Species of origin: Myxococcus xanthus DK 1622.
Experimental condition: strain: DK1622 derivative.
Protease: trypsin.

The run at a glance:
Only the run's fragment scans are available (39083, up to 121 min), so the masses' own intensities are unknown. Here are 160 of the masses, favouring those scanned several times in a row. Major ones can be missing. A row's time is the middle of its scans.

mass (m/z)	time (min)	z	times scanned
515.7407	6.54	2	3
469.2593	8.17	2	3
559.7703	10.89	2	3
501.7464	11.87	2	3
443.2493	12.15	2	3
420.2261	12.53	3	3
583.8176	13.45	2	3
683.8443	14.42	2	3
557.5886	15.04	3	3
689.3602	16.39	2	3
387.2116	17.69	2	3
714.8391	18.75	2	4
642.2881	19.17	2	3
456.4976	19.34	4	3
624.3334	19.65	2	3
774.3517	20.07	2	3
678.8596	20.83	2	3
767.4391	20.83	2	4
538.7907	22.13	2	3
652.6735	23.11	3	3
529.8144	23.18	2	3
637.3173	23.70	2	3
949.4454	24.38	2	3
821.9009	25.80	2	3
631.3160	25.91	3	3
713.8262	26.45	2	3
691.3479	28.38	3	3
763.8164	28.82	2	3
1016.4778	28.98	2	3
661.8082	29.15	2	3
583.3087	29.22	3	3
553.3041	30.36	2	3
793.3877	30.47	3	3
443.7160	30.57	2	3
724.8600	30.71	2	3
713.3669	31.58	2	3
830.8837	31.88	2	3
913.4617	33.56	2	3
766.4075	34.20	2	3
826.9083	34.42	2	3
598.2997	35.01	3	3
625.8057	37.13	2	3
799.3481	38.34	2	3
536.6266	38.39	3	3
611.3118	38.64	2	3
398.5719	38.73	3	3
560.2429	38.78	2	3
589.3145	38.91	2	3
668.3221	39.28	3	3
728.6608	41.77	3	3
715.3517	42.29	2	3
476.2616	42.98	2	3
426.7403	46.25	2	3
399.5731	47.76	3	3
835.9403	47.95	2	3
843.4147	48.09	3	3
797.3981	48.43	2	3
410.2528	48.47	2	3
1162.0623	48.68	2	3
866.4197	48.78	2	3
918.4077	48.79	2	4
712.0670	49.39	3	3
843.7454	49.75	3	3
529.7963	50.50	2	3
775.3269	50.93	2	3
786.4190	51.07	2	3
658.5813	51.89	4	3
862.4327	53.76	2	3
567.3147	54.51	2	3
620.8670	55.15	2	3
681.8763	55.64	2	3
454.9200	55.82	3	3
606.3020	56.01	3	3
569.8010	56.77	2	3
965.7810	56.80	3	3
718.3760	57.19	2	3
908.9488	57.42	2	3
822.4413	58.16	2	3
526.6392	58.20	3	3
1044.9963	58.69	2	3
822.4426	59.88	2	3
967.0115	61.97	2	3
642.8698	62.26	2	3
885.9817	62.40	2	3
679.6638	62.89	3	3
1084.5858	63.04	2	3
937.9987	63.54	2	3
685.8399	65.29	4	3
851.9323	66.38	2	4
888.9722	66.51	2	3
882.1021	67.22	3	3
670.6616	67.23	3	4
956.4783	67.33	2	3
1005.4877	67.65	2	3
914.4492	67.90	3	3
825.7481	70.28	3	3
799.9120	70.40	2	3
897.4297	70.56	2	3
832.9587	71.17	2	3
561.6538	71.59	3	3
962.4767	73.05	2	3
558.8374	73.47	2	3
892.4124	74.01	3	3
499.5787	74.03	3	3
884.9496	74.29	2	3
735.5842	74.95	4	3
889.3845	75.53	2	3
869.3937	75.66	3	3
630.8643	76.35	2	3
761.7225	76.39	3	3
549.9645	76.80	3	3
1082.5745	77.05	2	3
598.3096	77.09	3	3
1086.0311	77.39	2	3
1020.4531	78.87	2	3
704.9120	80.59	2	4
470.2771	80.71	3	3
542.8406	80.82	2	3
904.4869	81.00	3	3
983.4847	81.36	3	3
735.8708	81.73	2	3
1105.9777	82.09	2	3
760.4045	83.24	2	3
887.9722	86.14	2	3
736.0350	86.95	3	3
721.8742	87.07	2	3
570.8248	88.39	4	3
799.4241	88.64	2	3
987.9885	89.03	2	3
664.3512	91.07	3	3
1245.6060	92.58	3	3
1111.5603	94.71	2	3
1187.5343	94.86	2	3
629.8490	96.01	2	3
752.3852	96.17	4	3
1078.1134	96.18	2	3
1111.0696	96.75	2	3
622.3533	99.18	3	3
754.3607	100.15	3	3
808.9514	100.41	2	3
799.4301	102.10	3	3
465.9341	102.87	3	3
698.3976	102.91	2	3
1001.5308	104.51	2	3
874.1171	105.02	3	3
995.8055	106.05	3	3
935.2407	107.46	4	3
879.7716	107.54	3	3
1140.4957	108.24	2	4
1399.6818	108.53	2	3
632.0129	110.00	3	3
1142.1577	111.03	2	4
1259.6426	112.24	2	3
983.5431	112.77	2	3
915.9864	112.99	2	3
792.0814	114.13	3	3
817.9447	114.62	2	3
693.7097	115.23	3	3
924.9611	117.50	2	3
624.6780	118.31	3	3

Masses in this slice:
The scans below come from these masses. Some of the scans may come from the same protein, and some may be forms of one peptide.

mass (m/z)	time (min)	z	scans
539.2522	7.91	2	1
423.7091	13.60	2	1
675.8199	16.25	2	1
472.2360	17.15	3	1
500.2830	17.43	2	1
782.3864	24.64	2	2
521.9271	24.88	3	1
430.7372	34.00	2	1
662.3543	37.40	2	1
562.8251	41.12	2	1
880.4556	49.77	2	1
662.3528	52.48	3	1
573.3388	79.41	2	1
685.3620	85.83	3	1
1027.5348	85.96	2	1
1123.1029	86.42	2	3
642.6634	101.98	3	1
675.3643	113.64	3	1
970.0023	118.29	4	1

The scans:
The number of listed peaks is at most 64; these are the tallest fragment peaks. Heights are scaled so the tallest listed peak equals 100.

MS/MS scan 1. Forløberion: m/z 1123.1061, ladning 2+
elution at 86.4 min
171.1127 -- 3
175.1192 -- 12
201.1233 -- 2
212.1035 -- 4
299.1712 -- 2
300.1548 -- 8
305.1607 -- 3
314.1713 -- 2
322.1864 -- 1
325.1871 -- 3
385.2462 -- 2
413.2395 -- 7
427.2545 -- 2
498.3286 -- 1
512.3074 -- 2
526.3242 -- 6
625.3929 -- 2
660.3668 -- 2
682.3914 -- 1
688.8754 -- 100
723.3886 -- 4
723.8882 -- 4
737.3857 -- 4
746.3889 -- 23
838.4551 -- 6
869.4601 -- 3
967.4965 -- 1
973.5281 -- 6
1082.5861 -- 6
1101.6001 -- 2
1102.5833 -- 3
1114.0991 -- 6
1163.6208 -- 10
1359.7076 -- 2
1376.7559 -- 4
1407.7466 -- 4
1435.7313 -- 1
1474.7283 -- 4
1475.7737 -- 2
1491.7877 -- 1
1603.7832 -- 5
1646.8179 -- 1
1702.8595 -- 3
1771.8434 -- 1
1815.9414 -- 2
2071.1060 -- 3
Likeliest peptide: no peptide assigned

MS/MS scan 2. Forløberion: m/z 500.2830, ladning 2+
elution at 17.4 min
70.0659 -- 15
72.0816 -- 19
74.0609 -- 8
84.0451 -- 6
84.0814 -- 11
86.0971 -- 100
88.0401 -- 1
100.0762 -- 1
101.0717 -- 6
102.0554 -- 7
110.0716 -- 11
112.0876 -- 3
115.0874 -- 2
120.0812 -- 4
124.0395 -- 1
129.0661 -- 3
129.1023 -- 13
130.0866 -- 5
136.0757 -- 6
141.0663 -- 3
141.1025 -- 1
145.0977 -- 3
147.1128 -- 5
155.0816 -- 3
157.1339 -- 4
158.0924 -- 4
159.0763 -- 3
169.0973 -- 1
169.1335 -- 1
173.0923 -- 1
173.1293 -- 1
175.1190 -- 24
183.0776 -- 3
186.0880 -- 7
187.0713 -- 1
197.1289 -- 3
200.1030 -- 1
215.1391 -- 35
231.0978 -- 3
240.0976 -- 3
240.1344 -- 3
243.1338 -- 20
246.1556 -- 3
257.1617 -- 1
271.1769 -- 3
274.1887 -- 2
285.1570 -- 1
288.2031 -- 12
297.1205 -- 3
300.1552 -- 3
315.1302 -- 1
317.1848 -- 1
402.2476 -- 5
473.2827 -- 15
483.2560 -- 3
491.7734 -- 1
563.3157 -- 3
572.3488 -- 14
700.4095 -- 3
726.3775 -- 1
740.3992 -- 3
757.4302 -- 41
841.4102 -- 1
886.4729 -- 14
Likeliest peptide: IEGQVAQVR
Estimated confidence: very strong, 99%
Peaks accounted for: 175.1190 y1, 274.1887 y2, 402.2476 y3, 473.2827 y4, 572.3488 y5, 700.4095 y6, 757.4302 y7, 886.4729 y8, 243.1338 b2, 300.1552 b3, 726.3775 b7, 158.0924 y1-NH3, 257.1617 y2-NH3, 740.3992 y7-NH3, 215.1391 a2, 491.7734 prec-NH3++, 159.0763 internal EG-CO, 186.0880 internal GQ, 187.0713 internal EG, 200.1030 internal AQ, 285.1570 internal GQV, 297.1205 internal EGQ-H2O, 315.1302 internal EGQ, 72.0816 imm. V, 84.0451 imm. E-H2O, 86.0971 imm. L/I, 101.0717 imm. Q, 102.0554 imm. E, 112.0876 imm. R-NH3

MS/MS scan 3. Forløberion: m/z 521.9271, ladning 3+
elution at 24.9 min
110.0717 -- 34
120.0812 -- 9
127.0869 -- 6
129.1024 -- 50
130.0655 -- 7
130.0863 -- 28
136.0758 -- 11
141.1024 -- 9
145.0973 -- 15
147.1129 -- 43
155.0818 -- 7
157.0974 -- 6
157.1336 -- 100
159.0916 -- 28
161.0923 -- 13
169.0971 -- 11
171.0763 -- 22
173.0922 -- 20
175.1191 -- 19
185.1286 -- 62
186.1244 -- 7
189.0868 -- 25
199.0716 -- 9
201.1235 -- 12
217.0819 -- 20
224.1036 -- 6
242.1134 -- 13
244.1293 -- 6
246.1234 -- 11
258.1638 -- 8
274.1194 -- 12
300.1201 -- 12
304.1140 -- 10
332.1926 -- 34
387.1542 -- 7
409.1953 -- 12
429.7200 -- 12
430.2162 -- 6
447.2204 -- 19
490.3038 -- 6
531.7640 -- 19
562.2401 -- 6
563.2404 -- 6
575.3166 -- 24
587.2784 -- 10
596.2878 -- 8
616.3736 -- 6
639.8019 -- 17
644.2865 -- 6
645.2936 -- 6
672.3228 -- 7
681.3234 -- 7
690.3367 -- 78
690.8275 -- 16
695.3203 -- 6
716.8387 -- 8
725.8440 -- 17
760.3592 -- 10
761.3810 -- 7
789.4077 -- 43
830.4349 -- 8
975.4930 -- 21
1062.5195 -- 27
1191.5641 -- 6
Likeliest peptide: IATSESWVDKN[+0.9840]GQK
Estimated confidence: very strong, 99%
Peaks accounted for: 147.1129 y1, 332.1926 y3, 447.2204 y4, 575.3166 y5, 690.3367 y6, 789.4077 y7, 975.4930 y8, 1062.5195 y9, 531.7640 y9++, 1191.5641 y10, 596.2878 y10++, 639.8019 y11++, 725.8440 y13++, 185.1286 b2, 129.1024 y1-H2O, 130.0863 y1-NH3, 587.2784 y10-H2O++, 681.3234 y12-H2O++, 716.8387 y13-H2O++, 157.1336 a2, 145.0973 internal AT-CO, 155.0818 internal AT-H2O, 161.0923 internal TS-CO, 171.0763 internal TS-H2O, 173.0922 internal AT, 189.0868 internal TS, 199.0716 internal SE-H2O, 217.0819 internal SE, 244.1293 internal DK, 246.1234 internal SW-CO, 274.1194 internal SW, 304.1140 internal SES, 159.0916 imm. W

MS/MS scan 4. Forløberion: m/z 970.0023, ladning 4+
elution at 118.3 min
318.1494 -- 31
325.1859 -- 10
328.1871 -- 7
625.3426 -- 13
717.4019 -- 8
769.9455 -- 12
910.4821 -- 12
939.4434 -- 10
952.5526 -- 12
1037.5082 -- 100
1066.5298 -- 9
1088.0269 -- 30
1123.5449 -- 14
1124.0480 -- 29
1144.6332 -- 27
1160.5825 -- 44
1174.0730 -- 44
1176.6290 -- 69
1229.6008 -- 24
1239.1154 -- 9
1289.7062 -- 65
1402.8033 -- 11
Likeliest peptide: LVDVDVVHDLAIIQTATPVQSFFDLDDREPPQGAR
Estimated confidence: strong, 90%
Peaks accounted for: 625.3426 y6, 910.4821 y8, 939.4434 y16++, 1037.5082 y18++, 1088.0269 y19++, 1123.5449 y20++, 1174.0730 y21++, 328.1871 b3, 1176.6290 b11, 1289.7062 b12, 1402.8033 b13, 325.1859 internal PVQ, 1124.0480 y20++ isotope

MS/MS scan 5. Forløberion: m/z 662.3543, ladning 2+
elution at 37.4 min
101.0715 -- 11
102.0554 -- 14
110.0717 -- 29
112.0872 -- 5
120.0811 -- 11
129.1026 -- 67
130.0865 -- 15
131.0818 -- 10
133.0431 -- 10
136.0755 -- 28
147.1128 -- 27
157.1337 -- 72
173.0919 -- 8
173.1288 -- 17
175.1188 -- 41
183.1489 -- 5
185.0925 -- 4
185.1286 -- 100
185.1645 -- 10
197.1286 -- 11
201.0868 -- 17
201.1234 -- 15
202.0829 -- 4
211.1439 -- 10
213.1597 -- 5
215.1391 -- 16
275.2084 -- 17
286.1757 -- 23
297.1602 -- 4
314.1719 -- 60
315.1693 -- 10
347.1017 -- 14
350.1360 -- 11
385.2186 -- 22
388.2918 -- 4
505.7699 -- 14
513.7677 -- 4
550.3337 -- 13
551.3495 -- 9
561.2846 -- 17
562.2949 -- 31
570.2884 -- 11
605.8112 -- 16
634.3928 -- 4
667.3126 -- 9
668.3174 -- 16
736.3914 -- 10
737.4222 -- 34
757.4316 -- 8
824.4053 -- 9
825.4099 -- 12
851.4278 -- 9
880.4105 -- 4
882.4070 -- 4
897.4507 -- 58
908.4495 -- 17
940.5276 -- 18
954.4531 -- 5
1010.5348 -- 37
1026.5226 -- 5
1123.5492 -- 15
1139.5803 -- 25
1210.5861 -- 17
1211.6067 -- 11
Likeliest peptide: LAELC[+57.0215]GEYLKK
Estimated confidence: very strong, 99%
Peaks accounted for: 147.1128 y1, 275.2084 y2, 388.2918 y3, 551.3495 y4, 737.4222 y6, 897.4507 y7, 1010.5348 y8, 505.7699 y8++, 1139.5803 y9, 570.2884 y9++, 605.8112 y10++, 185.1286 b2, 314.1719 b3, 129.1026 y1-H2O, 130.0865 y1-NH3, 561.2846 y9-H2O++, 157.1337 a2, 286.1757 a3, 173.0919 internal AE-CO, 201.0868 internal AE, 347.1017 internal C[+57.0215]GE, 350.1360 internal GEY, 102.0554 imm. E, 133.0431 imm. C(cam), 136.0755 imm. Y

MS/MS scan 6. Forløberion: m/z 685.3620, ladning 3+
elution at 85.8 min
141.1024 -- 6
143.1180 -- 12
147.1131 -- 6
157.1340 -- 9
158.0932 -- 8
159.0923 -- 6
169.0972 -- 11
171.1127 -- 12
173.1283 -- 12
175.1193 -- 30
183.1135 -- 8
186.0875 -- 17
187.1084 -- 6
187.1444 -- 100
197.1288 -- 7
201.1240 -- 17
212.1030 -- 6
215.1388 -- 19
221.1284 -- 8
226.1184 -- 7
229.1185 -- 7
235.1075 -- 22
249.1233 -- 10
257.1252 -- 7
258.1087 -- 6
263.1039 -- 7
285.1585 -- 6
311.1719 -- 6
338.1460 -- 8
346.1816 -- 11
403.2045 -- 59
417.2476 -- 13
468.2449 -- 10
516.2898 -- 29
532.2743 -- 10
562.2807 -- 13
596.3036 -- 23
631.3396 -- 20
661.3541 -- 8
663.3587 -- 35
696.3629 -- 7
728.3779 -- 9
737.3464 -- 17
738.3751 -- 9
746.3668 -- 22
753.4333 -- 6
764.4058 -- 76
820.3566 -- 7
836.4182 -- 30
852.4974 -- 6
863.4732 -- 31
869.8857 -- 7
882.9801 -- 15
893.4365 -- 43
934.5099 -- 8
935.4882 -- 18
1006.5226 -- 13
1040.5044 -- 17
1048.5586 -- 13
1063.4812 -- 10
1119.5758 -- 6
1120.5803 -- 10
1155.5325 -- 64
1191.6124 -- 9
Likeliest peptide: KNYTTEVVANAVTFLGGGGR
Estimated confidence: very strong, 99%
Peaks accounted for: 175.1193 y1, 346.1816 y4, 403.2045 y5, 516.2898 y6, 663.3587 y7, 764.4058 y8, 863.4732 y9, 934.5099 y10, 1048.5586 y11, 737.3464 b6, 836.4182 b7, 935.4882 b8, 468.2449 b8++, 1006.5226 b9, 1191.6124 b11, 596.3036 b11++, 696.3629 b13++, 158.0932 y1-NH3, 226.1184 b2-NH3, 143.1180 internal VA-CO, 171.1127 internal VA, 173.1283 internal VT-CO, 183.1135 internal VT-H2O, 186.0875 internal AN, 201.1240 internal VT, 221.1284 internal TF-CO, 229.1185 internal EV, 249.1233 internal TF, 257.1252 internal ANA, 285.1585 internal VAN

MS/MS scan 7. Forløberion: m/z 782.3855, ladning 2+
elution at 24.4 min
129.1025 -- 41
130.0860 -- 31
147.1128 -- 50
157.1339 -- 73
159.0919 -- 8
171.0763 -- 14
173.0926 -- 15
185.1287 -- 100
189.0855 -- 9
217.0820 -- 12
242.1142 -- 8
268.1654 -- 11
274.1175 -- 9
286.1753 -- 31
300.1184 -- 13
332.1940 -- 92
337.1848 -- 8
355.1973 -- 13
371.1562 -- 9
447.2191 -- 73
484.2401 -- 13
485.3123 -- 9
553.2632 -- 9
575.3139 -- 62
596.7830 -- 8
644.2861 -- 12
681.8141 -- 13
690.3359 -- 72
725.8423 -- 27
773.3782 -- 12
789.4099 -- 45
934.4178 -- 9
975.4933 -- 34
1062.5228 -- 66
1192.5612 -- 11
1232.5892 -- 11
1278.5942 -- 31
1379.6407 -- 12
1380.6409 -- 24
The same neutral mass as scan 3, in a different charge state and at about the same time. Recurring here: that scan's y3, y4, y5, y6, y7, y8, y9 and y13++.
Likeliest peptide: IATSESWVDKN[+0.9840]GQK
Estimated confidence: very strong, 99%
Peaks accounted for: 147.1128 y1, 332.1940 y3, 447.2191 y4, 575.3139 y5, 690.3359 y6, 789.4099 y7, 975.4933 y8, 1062.5228 y9, 1278.5942 y11, 1379.6407 y12, 725.8423 y13++, 185.1287 b2, 286.1753 b3, 1232.5892 b11, 129.1025 y1-H2O, 130.0860 y1-NH3, 681.8141 y12-NH3++, 268.1654 b3-H2O, 355.1973 b4-H2O, 484.2401 b5-H2O, 157.1339 a2, 773.3782 prec-H2O++, 171.0763 internal TS-H2O, 173.0926 internal AT, 189.0855 internal TS, 217.0820 internal SE, 274.1175 internal SW, 159.0919 imm. W

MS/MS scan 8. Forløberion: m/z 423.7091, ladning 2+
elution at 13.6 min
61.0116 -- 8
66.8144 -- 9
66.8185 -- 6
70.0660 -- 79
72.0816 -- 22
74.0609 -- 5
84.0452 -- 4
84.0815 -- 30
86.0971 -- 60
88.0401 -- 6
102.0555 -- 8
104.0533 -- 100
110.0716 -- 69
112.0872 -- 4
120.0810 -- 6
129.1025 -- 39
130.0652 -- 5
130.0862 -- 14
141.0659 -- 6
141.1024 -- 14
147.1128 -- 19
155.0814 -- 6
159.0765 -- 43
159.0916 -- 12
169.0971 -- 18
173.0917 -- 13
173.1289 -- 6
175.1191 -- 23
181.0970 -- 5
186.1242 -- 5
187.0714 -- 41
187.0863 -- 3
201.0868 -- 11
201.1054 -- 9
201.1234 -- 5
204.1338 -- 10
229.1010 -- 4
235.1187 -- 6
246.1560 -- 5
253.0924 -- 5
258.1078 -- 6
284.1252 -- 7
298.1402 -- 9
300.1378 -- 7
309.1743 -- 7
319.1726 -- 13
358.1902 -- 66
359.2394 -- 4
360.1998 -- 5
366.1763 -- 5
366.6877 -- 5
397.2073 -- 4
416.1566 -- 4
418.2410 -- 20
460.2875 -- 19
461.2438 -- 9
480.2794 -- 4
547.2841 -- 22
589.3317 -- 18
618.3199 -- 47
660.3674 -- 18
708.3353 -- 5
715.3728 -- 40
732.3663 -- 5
Likeliest peptide: MPAEVGSR
Estimated confidence: very strong, 99%
Peaks accounted for: 175.1191 y1, 319.1726 y3, 418.2410 y4, 547.2841 y5, 618.3199 y6, 715.3728 y7, 358.1902 y7++, 229.1010 b2, 300.1378 b3, 201.1054 a2, 141.1024 internal PA-CO, 169.0971 internal PA, 173.0917 internal AE-CO, 201.0868 internal AE, 298.1402 internal PAE, 397.2073 internal PAEV, 70.0660 imm. P, 72.0816 imm. V, 84.0452 imm. E-H2O, 102.0555 imm. E, 104.0533 imm. M, 112.0872 imm. R-NH3

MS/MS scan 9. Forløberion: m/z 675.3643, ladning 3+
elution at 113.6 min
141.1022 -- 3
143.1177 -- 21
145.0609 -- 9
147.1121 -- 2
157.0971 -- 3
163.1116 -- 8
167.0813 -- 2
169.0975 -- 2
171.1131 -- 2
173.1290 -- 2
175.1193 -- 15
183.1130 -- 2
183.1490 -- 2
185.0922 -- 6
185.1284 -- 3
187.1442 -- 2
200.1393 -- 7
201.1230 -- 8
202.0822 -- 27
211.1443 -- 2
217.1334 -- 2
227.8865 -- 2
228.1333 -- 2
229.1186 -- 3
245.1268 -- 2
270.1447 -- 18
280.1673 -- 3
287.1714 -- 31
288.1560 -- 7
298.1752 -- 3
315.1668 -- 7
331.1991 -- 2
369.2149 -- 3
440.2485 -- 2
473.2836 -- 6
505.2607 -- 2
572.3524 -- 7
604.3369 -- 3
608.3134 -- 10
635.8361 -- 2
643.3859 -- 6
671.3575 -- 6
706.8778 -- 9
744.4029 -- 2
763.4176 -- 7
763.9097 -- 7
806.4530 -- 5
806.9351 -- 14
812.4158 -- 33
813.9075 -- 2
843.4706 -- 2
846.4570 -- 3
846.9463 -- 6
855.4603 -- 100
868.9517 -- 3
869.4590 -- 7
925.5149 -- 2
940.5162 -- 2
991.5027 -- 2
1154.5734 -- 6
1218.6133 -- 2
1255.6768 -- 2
Likeliest peptide: SGGIPSLAAVYLC[+57.0215]SFLGRR
Estimated confidence: very strong, 99%
Peaks accounted for: 175.1193 y1, 635.8361 y10++, 671.3575 y11++, 706.8778 y12++, 763.4176 y13++, 806.9351 y14++, 855.4603 y15++, 940.5162 y17++, 145.0609 b2, 202.0822 b3, 315.1668 b4, 1154.5734 y9-NH3, 846.4570 y15-H2O++, 846.9463 y15-NH3++, 287.1714 a4, 143.1177 internal GI-CO, 157.0971 internal PS-CO, 167.0813 internal PS-H2O, 171.1131 internal GI, 173.1290 internal SL-CO, 183.1130 internal SL-H2O, 183.1490 internal IP-CO, 185.0922 internal PS, 185.1284 internal LA, 201.1230 internal SL, 211.1443 internal IP, 228.1333 internal GGI, 280.1673 internal IPS-H2O, 298.1752 internal IPS, 369.2149 internal PSLA, 440.2485 internal PSLAA

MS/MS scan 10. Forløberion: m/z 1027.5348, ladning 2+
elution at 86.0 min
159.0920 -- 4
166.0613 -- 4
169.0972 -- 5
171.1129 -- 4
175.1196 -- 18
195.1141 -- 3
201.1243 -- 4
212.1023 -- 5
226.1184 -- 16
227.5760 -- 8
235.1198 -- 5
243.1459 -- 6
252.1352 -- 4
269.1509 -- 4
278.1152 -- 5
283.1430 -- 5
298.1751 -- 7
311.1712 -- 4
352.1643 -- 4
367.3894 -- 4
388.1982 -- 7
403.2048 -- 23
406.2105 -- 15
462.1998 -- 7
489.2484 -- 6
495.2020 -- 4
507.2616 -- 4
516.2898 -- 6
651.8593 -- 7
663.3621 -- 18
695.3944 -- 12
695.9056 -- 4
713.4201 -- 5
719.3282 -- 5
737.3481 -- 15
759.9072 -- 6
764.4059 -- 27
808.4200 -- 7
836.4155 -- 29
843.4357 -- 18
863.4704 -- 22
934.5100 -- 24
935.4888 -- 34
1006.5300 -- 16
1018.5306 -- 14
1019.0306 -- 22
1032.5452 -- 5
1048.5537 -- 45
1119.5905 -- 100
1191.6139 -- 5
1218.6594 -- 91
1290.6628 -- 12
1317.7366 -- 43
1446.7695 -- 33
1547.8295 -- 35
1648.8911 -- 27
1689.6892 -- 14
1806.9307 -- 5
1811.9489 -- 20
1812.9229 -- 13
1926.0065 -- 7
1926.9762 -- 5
Same neutral mass as scan 6, in a different charge state and at about the same time. Recurring here: scan 6's y1, y5, y6, y7, y8, y9, y10 and y11.
Likeliest peptide: KNYTTEVVANAVTFLGGGGR
Estimated confidence: very strong, 99%
Peaks accounted for: 175.1196 y1, 403.2048 y5, 516.2898 y6, 663.3621 y7, 764.4059 y8, 863.4704 y9, 934.5100 y10, 1048.5537 y11, 1119.5905 y12, 1218.6594 y13, 1317.7366 y14, 1446.7695 y15, 1547.8295 y16, 1648.8911 y17, 1811.9489 y18, 1926.0065 y19, 243.1459 b2, 406.2105 b3, 507.2616 b4, 737.3481 b6, 836.4155 b7, 935.4888 b8, 1006.5300 b9, 1191.6139 b11, 1290.6628 b12, 226.1184 b2-NH3, 388.1982 b3-H2O, 489.2484 b4-H2O, 719.3282 b6-H2O, 808.4200 a7, 1018.5306 prec-H2O++, 1019.0306 prec-NH3++, 171.1129 internal VA, 201.1243 internal VT, 278.1152 internal NY

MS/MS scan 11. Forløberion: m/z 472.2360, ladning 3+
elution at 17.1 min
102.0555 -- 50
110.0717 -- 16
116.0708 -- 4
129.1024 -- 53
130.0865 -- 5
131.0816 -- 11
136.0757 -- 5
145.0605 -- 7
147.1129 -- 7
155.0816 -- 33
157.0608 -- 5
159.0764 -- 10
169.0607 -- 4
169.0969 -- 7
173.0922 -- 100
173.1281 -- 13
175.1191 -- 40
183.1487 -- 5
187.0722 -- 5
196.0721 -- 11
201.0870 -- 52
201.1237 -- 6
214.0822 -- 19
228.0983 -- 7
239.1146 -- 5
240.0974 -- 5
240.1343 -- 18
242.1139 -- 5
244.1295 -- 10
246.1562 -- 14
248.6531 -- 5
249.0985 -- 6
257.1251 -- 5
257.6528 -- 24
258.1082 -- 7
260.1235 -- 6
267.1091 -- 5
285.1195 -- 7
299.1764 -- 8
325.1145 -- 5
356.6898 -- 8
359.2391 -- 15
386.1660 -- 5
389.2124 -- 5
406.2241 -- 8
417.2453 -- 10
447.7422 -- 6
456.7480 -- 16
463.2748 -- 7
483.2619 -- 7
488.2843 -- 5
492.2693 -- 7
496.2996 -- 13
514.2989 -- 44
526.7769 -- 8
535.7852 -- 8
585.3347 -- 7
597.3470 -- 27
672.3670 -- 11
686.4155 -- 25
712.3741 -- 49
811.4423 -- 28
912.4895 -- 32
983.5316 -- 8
Likeliest peptide: AEGSSATVDTHIAR
Estimated confidence: very strong, 99%
Peaks accounted for: 175.1191 y1, 246.1562 y2, 359.2391 y3, 496.2996 y4, 248.6531 y4++, 597.3470 y5, 299.1764 y5++, 712.3741 y6, 356.6898 y6++, 811.4423 y7, 406.2241 y7++, 912.4895 y8, 456.7480 y8++, 983.5316 y9, 492.2693 y9++, 535.7852 y10++, 201.0870 b2, 258.1082 b3, 447.7422 y8-H2O++, 483.2619 y9-H2O++, 526.7769 y10-H2O++, 240.0974 b3-H2O, 173.0922 a2, 131.0816 internal SA-CO, 145.0605 internal GS, 159.0764 internal SA, 169.0607 internal EG-H2O, 173.1281 internal TV-CO, 187.0722 internal EG, 201.1237 internal TV, 239.1146 internal TH, 242.1139 internal SAT-H2O, 260.1235 internal SAT, 102.0555 imm. E, 110.0717 imm. H

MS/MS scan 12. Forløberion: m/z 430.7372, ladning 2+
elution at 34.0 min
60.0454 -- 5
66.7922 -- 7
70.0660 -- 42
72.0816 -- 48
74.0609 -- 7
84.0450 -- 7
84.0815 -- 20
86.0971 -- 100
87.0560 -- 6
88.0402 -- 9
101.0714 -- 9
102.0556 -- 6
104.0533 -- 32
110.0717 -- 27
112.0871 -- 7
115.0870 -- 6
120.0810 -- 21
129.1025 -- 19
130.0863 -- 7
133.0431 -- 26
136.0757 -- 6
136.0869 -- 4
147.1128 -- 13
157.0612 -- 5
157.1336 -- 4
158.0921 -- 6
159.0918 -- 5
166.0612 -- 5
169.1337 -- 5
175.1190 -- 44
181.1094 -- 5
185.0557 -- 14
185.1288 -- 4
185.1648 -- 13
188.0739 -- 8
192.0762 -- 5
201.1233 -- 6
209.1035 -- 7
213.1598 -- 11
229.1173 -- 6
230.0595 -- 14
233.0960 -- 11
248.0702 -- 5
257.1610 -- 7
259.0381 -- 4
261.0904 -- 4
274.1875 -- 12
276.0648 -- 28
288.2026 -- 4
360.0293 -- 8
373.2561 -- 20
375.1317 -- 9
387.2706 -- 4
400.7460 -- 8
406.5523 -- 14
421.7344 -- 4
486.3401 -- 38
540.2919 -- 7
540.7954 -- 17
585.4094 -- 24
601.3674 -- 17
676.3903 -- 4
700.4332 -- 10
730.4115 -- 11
Likeliest peptide: C[+57.0215]DVLVVR
Estimated confidence: very strong, 99%
Peaks accounted for: 175.1190 y1, 274.1875 y2, 373.2561 y3, 486.3401 y4, 585.4094 y5, 700.4332 y6, 276.0648 b2, 375.1317 b3, 158.0921 y1-NH3, 257.1610 y2-NH3, 133.0431 a1, 248.0702 a2, 421.7344 prec-H2O++, 185.1648 internal VL-CO, 213.1598 internal VL, 72.0816 imm. V, 86.0971 imm. L/I, 88.0402 imm. D, 112.0871 imm. R-NH3

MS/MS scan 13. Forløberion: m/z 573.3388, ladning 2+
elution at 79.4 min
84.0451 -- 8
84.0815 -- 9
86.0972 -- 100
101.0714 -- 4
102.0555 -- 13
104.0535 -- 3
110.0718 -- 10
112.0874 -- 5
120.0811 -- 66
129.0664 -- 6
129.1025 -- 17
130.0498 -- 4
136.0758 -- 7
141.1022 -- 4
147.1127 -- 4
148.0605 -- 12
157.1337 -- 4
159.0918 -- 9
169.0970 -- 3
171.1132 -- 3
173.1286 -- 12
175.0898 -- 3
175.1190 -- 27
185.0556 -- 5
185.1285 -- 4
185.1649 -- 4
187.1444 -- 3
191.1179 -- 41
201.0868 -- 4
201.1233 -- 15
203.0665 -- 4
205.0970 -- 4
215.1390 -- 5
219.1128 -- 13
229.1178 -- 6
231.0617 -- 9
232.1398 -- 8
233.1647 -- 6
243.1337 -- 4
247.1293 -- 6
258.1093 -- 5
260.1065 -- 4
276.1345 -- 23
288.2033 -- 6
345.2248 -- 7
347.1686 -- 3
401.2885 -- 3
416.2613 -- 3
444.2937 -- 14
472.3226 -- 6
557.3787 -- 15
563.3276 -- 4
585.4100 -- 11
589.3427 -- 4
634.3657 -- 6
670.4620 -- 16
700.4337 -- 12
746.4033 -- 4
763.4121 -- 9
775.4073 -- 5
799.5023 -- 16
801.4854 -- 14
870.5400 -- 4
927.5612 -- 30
Likeliest peptide: AFGAELIVLGR
Estimated confidence: very strong, 99%
Peaks accounted for: 175.1190 y1, 232.1398 y2, 345.2248 y3, 444.2937 y4, 557.3787 y5, 670.4620 y6, 799.5023 y7, 870.5400 y8, 927.5612 y9, 219.1128 b2, 276.1345 b3, 347.1686 b4, 191.1179 a2, 101.0714 internal GA-CO, 129.0664 internal GA, 171.1132 internal LG, 201.0868 internal AE, 205.0970 internal FG, 215.1390 internal EL-CO, 243.1337 internal EL, 258.1093 internal GAE, 84.0451 imm. E-H2O, 86.0972 imm. L/I, 102.0555 imm. E, 112.0874 imm. R-NH3, 120.0811 imm. F

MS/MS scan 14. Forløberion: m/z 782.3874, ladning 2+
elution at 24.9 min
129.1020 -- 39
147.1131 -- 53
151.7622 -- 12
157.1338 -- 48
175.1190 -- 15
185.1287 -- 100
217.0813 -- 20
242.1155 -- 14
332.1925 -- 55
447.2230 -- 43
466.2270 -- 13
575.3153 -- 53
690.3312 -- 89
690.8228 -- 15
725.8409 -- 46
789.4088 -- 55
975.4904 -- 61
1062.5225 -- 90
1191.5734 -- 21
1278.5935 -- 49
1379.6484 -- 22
The same neutral mass as scan 3, in a different charge state and at about the same time. Shared peaks include scan 3's y4, y5, y6, y7, y8, y9, y10 and y13++.
Likeliest peptide: IATSESWVDKN[+0.9840]GQK
Estimated confidence: very strong, 99%
Peaks accounted for: 147.1131 y1, 332.1925 y3, 447.2230 y4, 575.3153 y5, 690.3312 y6, 789.4088 y7, 975.4904 y8, 1062.5225 y9, 1191.5734 y10, 1278.5935 y11, 1379.6484 y12, 725.8409 y13++, 185.1287 b2, 129.1020 y1-H2O, 157.1338 a2, 217.0813 internal SE

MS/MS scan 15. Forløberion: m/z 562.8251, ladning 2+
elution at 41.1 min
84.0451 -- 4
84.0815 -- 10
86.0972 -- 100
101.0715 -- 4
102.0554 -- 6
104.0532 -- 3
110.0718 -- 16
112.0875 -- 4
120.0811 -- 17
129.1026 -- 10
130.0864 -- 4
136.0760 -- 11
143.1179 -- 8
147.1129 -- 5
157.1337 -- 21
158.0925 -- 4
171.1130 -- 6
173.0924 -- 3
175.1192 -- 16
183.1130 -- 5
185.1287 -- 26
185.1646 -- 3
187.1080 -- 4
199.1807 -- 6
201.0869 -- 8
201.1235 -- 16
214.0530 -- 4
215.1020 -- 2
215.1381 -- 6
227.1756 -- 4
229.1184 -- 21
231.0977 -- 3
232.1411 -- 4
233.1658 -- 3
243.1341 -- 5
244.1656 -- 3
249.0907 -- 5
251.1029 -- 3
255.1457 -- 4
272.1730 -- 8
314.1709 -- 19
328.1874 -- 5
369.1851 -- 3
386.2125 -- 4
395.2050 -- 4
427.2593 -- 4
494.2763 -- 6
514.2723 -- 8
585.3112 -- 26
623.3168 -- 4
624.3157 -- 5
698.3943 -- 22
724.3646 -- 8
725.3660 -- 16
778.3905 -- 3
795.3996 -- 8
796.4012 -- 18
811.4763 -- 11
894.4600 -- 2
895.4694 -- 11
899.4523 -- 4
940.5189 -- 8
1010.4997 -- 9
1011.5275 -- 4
Likeliest peptide: LAELLAQNPR
Estimated confidence: very strong, 99%
Peaks accounted for: 175.1192 y1, 272.1730 y2, 386.2125 y3, 514.2723 y4, 585.3112 y5, 698.3943 y6, 811.4763 y7, 940.5189 y8, 185.1287 b2, 314.1709 b3, 427.2593 b4, 158.0925 y1-NH3, 255.1457 y2-NH3, 369.1851 y3-NH3, 157.1337 a2, 173.0924 internal AE-CO, 199.1807 internal LL-CO, 201.0869 internal AE, 215.1381 internal EL-CO, 227.1756 internal LL, 243.1341 internal EL, 84.0451 imm. E-H2O, 86.0972 imm. L/I, 101.0715 imm. Q, 102.0554 imm. E, 112.0875 imm. R-NH3
Probably mixed in: IDVATEVYGR/2 at m/z 561.79, with 229.1184 b2, 232.1411 y2, 328.1874 b3, 395.2050 y3, 623.3168 y5, 724.3646 y6, 795.3996 y7

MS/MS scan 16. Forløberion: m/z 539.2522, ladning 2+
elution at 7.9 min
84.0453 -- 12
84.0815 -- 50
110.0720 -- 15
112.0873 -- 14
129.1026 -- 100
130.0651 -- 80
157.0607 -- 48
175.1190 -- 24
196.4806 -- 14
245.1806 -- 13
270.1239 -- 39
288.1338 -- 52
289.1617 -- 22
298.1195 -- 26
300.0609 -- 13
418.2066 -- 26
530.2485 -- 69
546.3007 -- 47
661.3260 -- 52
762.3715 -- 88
Likeliest peptide: EWTDKENR
Estimated confidence: very strong, 99%
Peaks accounted for: 175.1190 y1, 289.1617 y2, 418.2066 y3, 546.3007 y4, 661.3260 y5, 762.3715 y6, 298.1195 b2-H2O, 288.1338 a2, 530.2485 prec-H2O++, 84.0453 imm. E-H2O, 84.0815 imm. K-NH3, 112.0873 imm. R-NH3

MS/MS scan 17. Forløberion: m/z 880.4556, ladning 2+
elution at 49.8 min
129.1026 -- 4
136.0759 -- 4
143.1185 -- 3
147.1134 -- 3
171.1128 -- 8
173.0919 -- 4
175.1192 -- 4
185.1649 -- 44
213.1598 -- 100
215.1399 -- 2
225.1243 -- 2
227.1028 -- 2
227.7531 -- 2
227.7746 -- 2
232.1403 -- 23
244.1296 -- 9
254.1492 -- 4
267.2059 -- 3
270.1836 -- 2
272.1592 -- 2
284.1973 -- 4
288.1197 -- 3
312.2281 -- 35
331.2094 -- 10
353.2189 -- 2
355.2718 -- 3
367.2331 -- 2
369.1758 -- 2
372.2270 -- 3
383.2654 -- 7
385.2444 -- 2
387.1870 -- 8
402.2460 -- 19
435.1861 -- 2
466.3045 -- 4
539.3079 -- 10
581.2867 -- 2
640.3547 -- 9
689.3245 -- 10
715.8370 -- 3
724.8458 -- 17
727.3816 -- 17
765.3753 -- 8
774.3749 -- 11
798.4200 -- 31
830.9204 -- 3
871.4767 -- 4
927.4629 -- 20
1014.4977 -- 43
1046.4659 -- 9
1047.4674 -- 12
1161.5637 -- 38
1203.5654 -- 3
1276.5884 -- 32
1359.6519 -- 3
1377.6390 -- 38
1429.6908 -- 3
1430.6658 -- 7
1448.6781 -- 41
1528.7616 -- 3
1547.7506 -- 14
Likeliest peptide: VLVATDFSEASTHAVGR
Estimated confidence: very strong, 99%
Peaks accounted for: 175.1192 y1, 232.1403 y2, 331.2094 y3, 402.2460 y4, 539.3079 y5, 640.3547 y6, 727.3816 y7, 798.4200 y8, 927.4629 y9, 1014.4977 y10, 1161.5637 y11, 581.2867 y11++, 1276.5884 y12, 1377.6390 y13, 689.3245 y13++, 1448.6781 y14, 724.8458 y14++, 1547.7506 y15, 774.3749 y15++, 830.9204 y16++, 213.1598 b2, 312.2281 b3, 383.2654 b4, 1429.6908 b14, 1528.7616 b15, 1430.6658 y14-H2O, 715.8370 y14-H2O++, 765.3753 y15-H2O++, 466.3045 b5-H2O, 185.1649 a2, 355.2718 a4, 143.1185 internal VA-CO, 171.1128 internal VA, 173.0919 internal AT, 254.1492 internal VAT-H2O, 272.1592 internal VAT, 284.1973 internal LVA, 288.1197 internal ATD, 385.2444 internal LVAT, 387.1870 internal VATD, 435.1861 internal ATDF

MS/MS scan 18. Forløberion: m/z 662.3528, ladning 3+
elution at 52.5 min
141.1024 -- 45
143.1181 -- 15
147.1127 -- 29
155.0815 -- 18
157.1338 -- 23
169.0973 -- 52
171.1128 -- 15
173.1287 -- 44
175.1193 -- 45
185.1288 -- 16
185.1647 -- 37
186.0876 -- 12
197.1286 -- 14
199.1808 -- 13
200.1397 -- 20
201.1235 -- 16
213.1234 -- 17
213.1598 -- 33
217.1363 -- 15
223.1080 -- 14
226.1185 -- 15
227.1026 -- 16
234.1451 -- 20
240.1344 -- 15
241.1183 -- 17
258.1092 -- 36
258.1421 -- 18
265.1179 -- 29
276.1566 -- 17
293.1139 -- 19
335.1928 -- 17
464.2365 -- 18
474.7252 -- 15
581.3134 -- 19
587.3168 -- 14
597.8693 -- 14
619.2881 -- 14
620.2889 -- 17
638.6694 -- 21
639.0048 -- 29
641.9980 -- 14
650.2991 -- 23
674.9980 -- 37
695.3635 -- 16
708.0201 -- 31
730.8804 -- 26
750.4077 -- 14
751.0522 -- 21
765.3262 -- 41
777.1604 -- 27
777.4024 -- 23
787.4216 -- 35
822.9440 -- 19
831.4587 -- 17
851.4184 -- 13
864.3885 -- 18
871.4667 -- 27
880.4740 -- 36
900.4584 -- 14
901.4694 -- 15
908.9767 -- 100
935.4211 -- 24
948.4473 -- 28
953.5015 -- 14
Likeliest peptide: APGPYLRPVVAVDADETSK
Estimated confidence: very strong, 99%
Peaks accounted for: 147.1127 y1, 234.1451 y2, 335.1928 y3, 464.2365 y4, 650.2991 y6, 765.3262 y7, 864.3885 y8, 750.4077 y14++, 880.4740 y16++, 587.3168 y16+++, 908.9767 y17++, 638.6694 y18+++, 169.0973 b2, 226.1185 b3, 871.4667 y16-H2O++, 900.4584 y17-NH3++, 581.3134 b6-H2O, 141.1024 a2, 639.0048 y18+++ isotope

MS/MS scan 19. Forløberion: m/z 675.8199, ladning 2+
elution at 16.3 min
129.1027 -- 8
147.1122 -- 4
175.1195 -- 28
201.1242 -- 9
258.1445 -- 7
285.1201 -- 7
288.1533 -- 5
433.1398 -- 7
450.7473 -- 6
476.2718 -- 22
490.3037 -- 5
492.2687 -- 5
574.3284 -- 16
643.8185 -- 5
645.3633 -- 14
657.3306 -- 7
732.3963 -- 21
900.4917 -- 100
Likeliest peptide: no peptide assigned

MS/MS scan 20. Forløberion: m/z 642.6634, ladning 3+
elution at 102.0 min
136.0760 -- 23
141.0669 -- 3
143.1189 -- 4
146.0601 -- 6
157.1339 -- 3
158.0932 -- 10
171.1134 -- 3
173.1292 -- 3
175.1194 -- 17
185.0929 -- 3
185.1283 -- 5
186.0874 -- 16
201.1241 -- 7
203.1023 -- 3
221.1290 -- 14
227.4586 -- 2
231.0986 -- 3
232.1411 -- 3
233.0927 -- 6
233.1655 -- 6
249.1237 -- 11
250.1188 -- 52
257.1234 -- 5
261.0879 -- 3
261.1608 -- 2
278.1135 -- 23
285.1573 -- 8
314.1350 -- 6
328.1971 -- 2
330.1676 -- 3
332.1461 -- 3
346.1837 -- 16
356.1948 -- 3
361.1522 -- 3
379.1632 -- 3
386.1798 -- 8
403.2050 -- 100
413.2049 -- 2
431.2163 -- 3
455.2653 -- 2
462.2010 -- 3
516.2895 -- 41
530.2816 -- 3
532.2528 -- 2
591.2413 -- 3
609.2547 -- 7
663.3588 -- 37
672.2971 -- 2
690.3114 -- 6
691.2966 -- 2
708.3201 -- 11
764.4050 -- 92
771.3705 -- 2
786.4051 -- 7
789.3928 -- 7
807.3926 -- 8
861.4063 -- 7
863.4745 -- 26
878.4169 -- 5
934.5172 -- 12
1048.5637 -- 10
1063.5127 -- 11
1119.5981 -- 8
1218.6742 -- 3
Relative to scan 10, this peptide measures about 128.09 Da lighter. Recurring here: scan 10's y6, y7, y8, y9, y10, y11, y12 and y13. Moved by the same mass: that scan's b6 to 609.2547 (b5 here), b7 to 708.3201 (b6 here), b8 to 807.3926 (b7 here), b11 to 1063.5127 (b10 here).
Likeliest peptide: NYTTEVVANAVTFLGGGGR
Estimated confidence: very strong, 99%
Peaks accounted for: 175.1194 y1, 232.1411 y2, 346.1837 y4, 403.2050 y5, 516.2895 y6, 663.3588 y7, 764.4050 y8, 863.4745 y9, 934.5172 y10, 1048.5637 y11, 1119.5981 y12, 1218.6742 y13, 278.1135 b2, 379.1632 b3, 609.2547 b5, 708.3201 b6, 807.3926 b7, 878.4169 b8, 1063.5127 b10, 158.0932 y1-NH3, 386.1798 y5-NH3, 261.0879 b2-NH3, 361.1522 b3-H2O, 462.2010 b4-H2O, 591.2413 b5-H2O, 690.3114 b6-H2O, 691.2966 b6-NH3, 789.3928 b7-H2O, 861.4063 b8-NH3, 250.1188 a2, 143.1189 internal VA-CO, 171.1134 internal VA, 173.1292 internal VT-CO, 185.0929 internal TT-H2O, 186.0874 internal AN, 201.1241 internal VT, 203.1023 internal TT, 221.1290 internal TF-CO, 231.0986 internal TE, 233.1655 internal FL-CO, 249.1237 internal TF, 257.1234 internal ANA, 261.1608 internal FL, 285.1573 internal VAN, 314.1350 internal TTE-H2O, 330.1676 internal TEV, 332.1461 internal TTE, 356.1948 internal VANA, 431.2163 internal TTEV, 136.0760 imm. Y

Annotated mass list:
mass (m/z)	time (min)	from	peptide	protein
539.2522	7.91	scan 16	EWTDKENR	ssb
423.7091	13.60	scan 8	MPAEVGSR	Universal stress family protein (Q1D256)
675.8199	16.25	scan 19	unknown	-
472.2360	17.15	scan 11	AEGSSATVDTHIAR	Universal stress family protein (Q1D256)
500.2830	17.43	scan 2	IEGQVAQVR	Peptidase, S1C (Protease Do) subfamily (Q1D587)
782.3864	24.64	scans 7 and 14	IATSESWVDKN[+0.9840]GQK	ssb
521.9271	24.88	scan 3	IATSESWVDKN[+0.9840]GQK	ssb
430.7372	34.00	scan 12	C[+57.0215]DVLVVR	Universal stress family protein (Q1D256)
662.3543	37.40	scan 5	LAELC[+57.0215]GEYLKK	ssb
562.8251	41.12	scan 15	LAELLAQNPR	Methyltransferase (Q1D3K8)
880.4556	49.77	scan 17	VLVATDFSEASTHAVGR	Universal stress family protein (Q1D256)
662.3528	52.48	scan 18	APGPYLRPVVAVDADETSK	Universal stress family protein (Q1D256)
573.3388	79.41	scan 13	AFGAELIVLGR	Universal stress family protein (Q1D256)
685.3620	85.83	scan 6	KNYTTEVVANAVTFLGGGGR	ssb
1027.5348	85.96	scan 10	KNYTTEVVANAVTFLGGGGR	ssb
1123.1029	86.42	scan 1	unknown	-
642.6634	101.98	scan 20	NYTTEVVANAVTFLGGGGR	ssb
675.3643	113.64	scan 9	SGGIPSLAAVYLC[+57.0215]SFLGRR	Methyltransferase (Q1D3K8)
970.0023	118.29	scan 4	LVDVDVVHDLAIIQTATPVQSFFDLDDREPPQGAR	Peptidase, S1C (Protease Do) subfamily (Q1D587)

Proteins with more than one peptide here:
- Scans 2 and 4: 2 peptides of Peptidase, S1C (Protease Do) subfamily (MXAN_4006, Q1D587). These scans cover residues 51-59 and 117-151 of its 440 residues.
- Scans 3, 5, 6, 7, 10, 14, 16 and 20: 5 peptides of Single-stranded DNA-binding protein (ssb, Q1DDE2). These scans cover residues 34-47, 62-72 and 86-113 of its 165 residues.
- Scans 8, 11, 12, 13, 17 and 18: 6 peptides of Universal stress family protein (MXAN_5113, Q1D256). These scans cover residues 15-31, 53-60, 82-95, 108-118, 151-169 and 290-296 of its 302 residues.
- Scans 9 and 15: 2 peptides of Methyltransferase (MXAN_4597, Q1D3K8). These scans cover residues 76-94 and 111-120 of its 559 residues.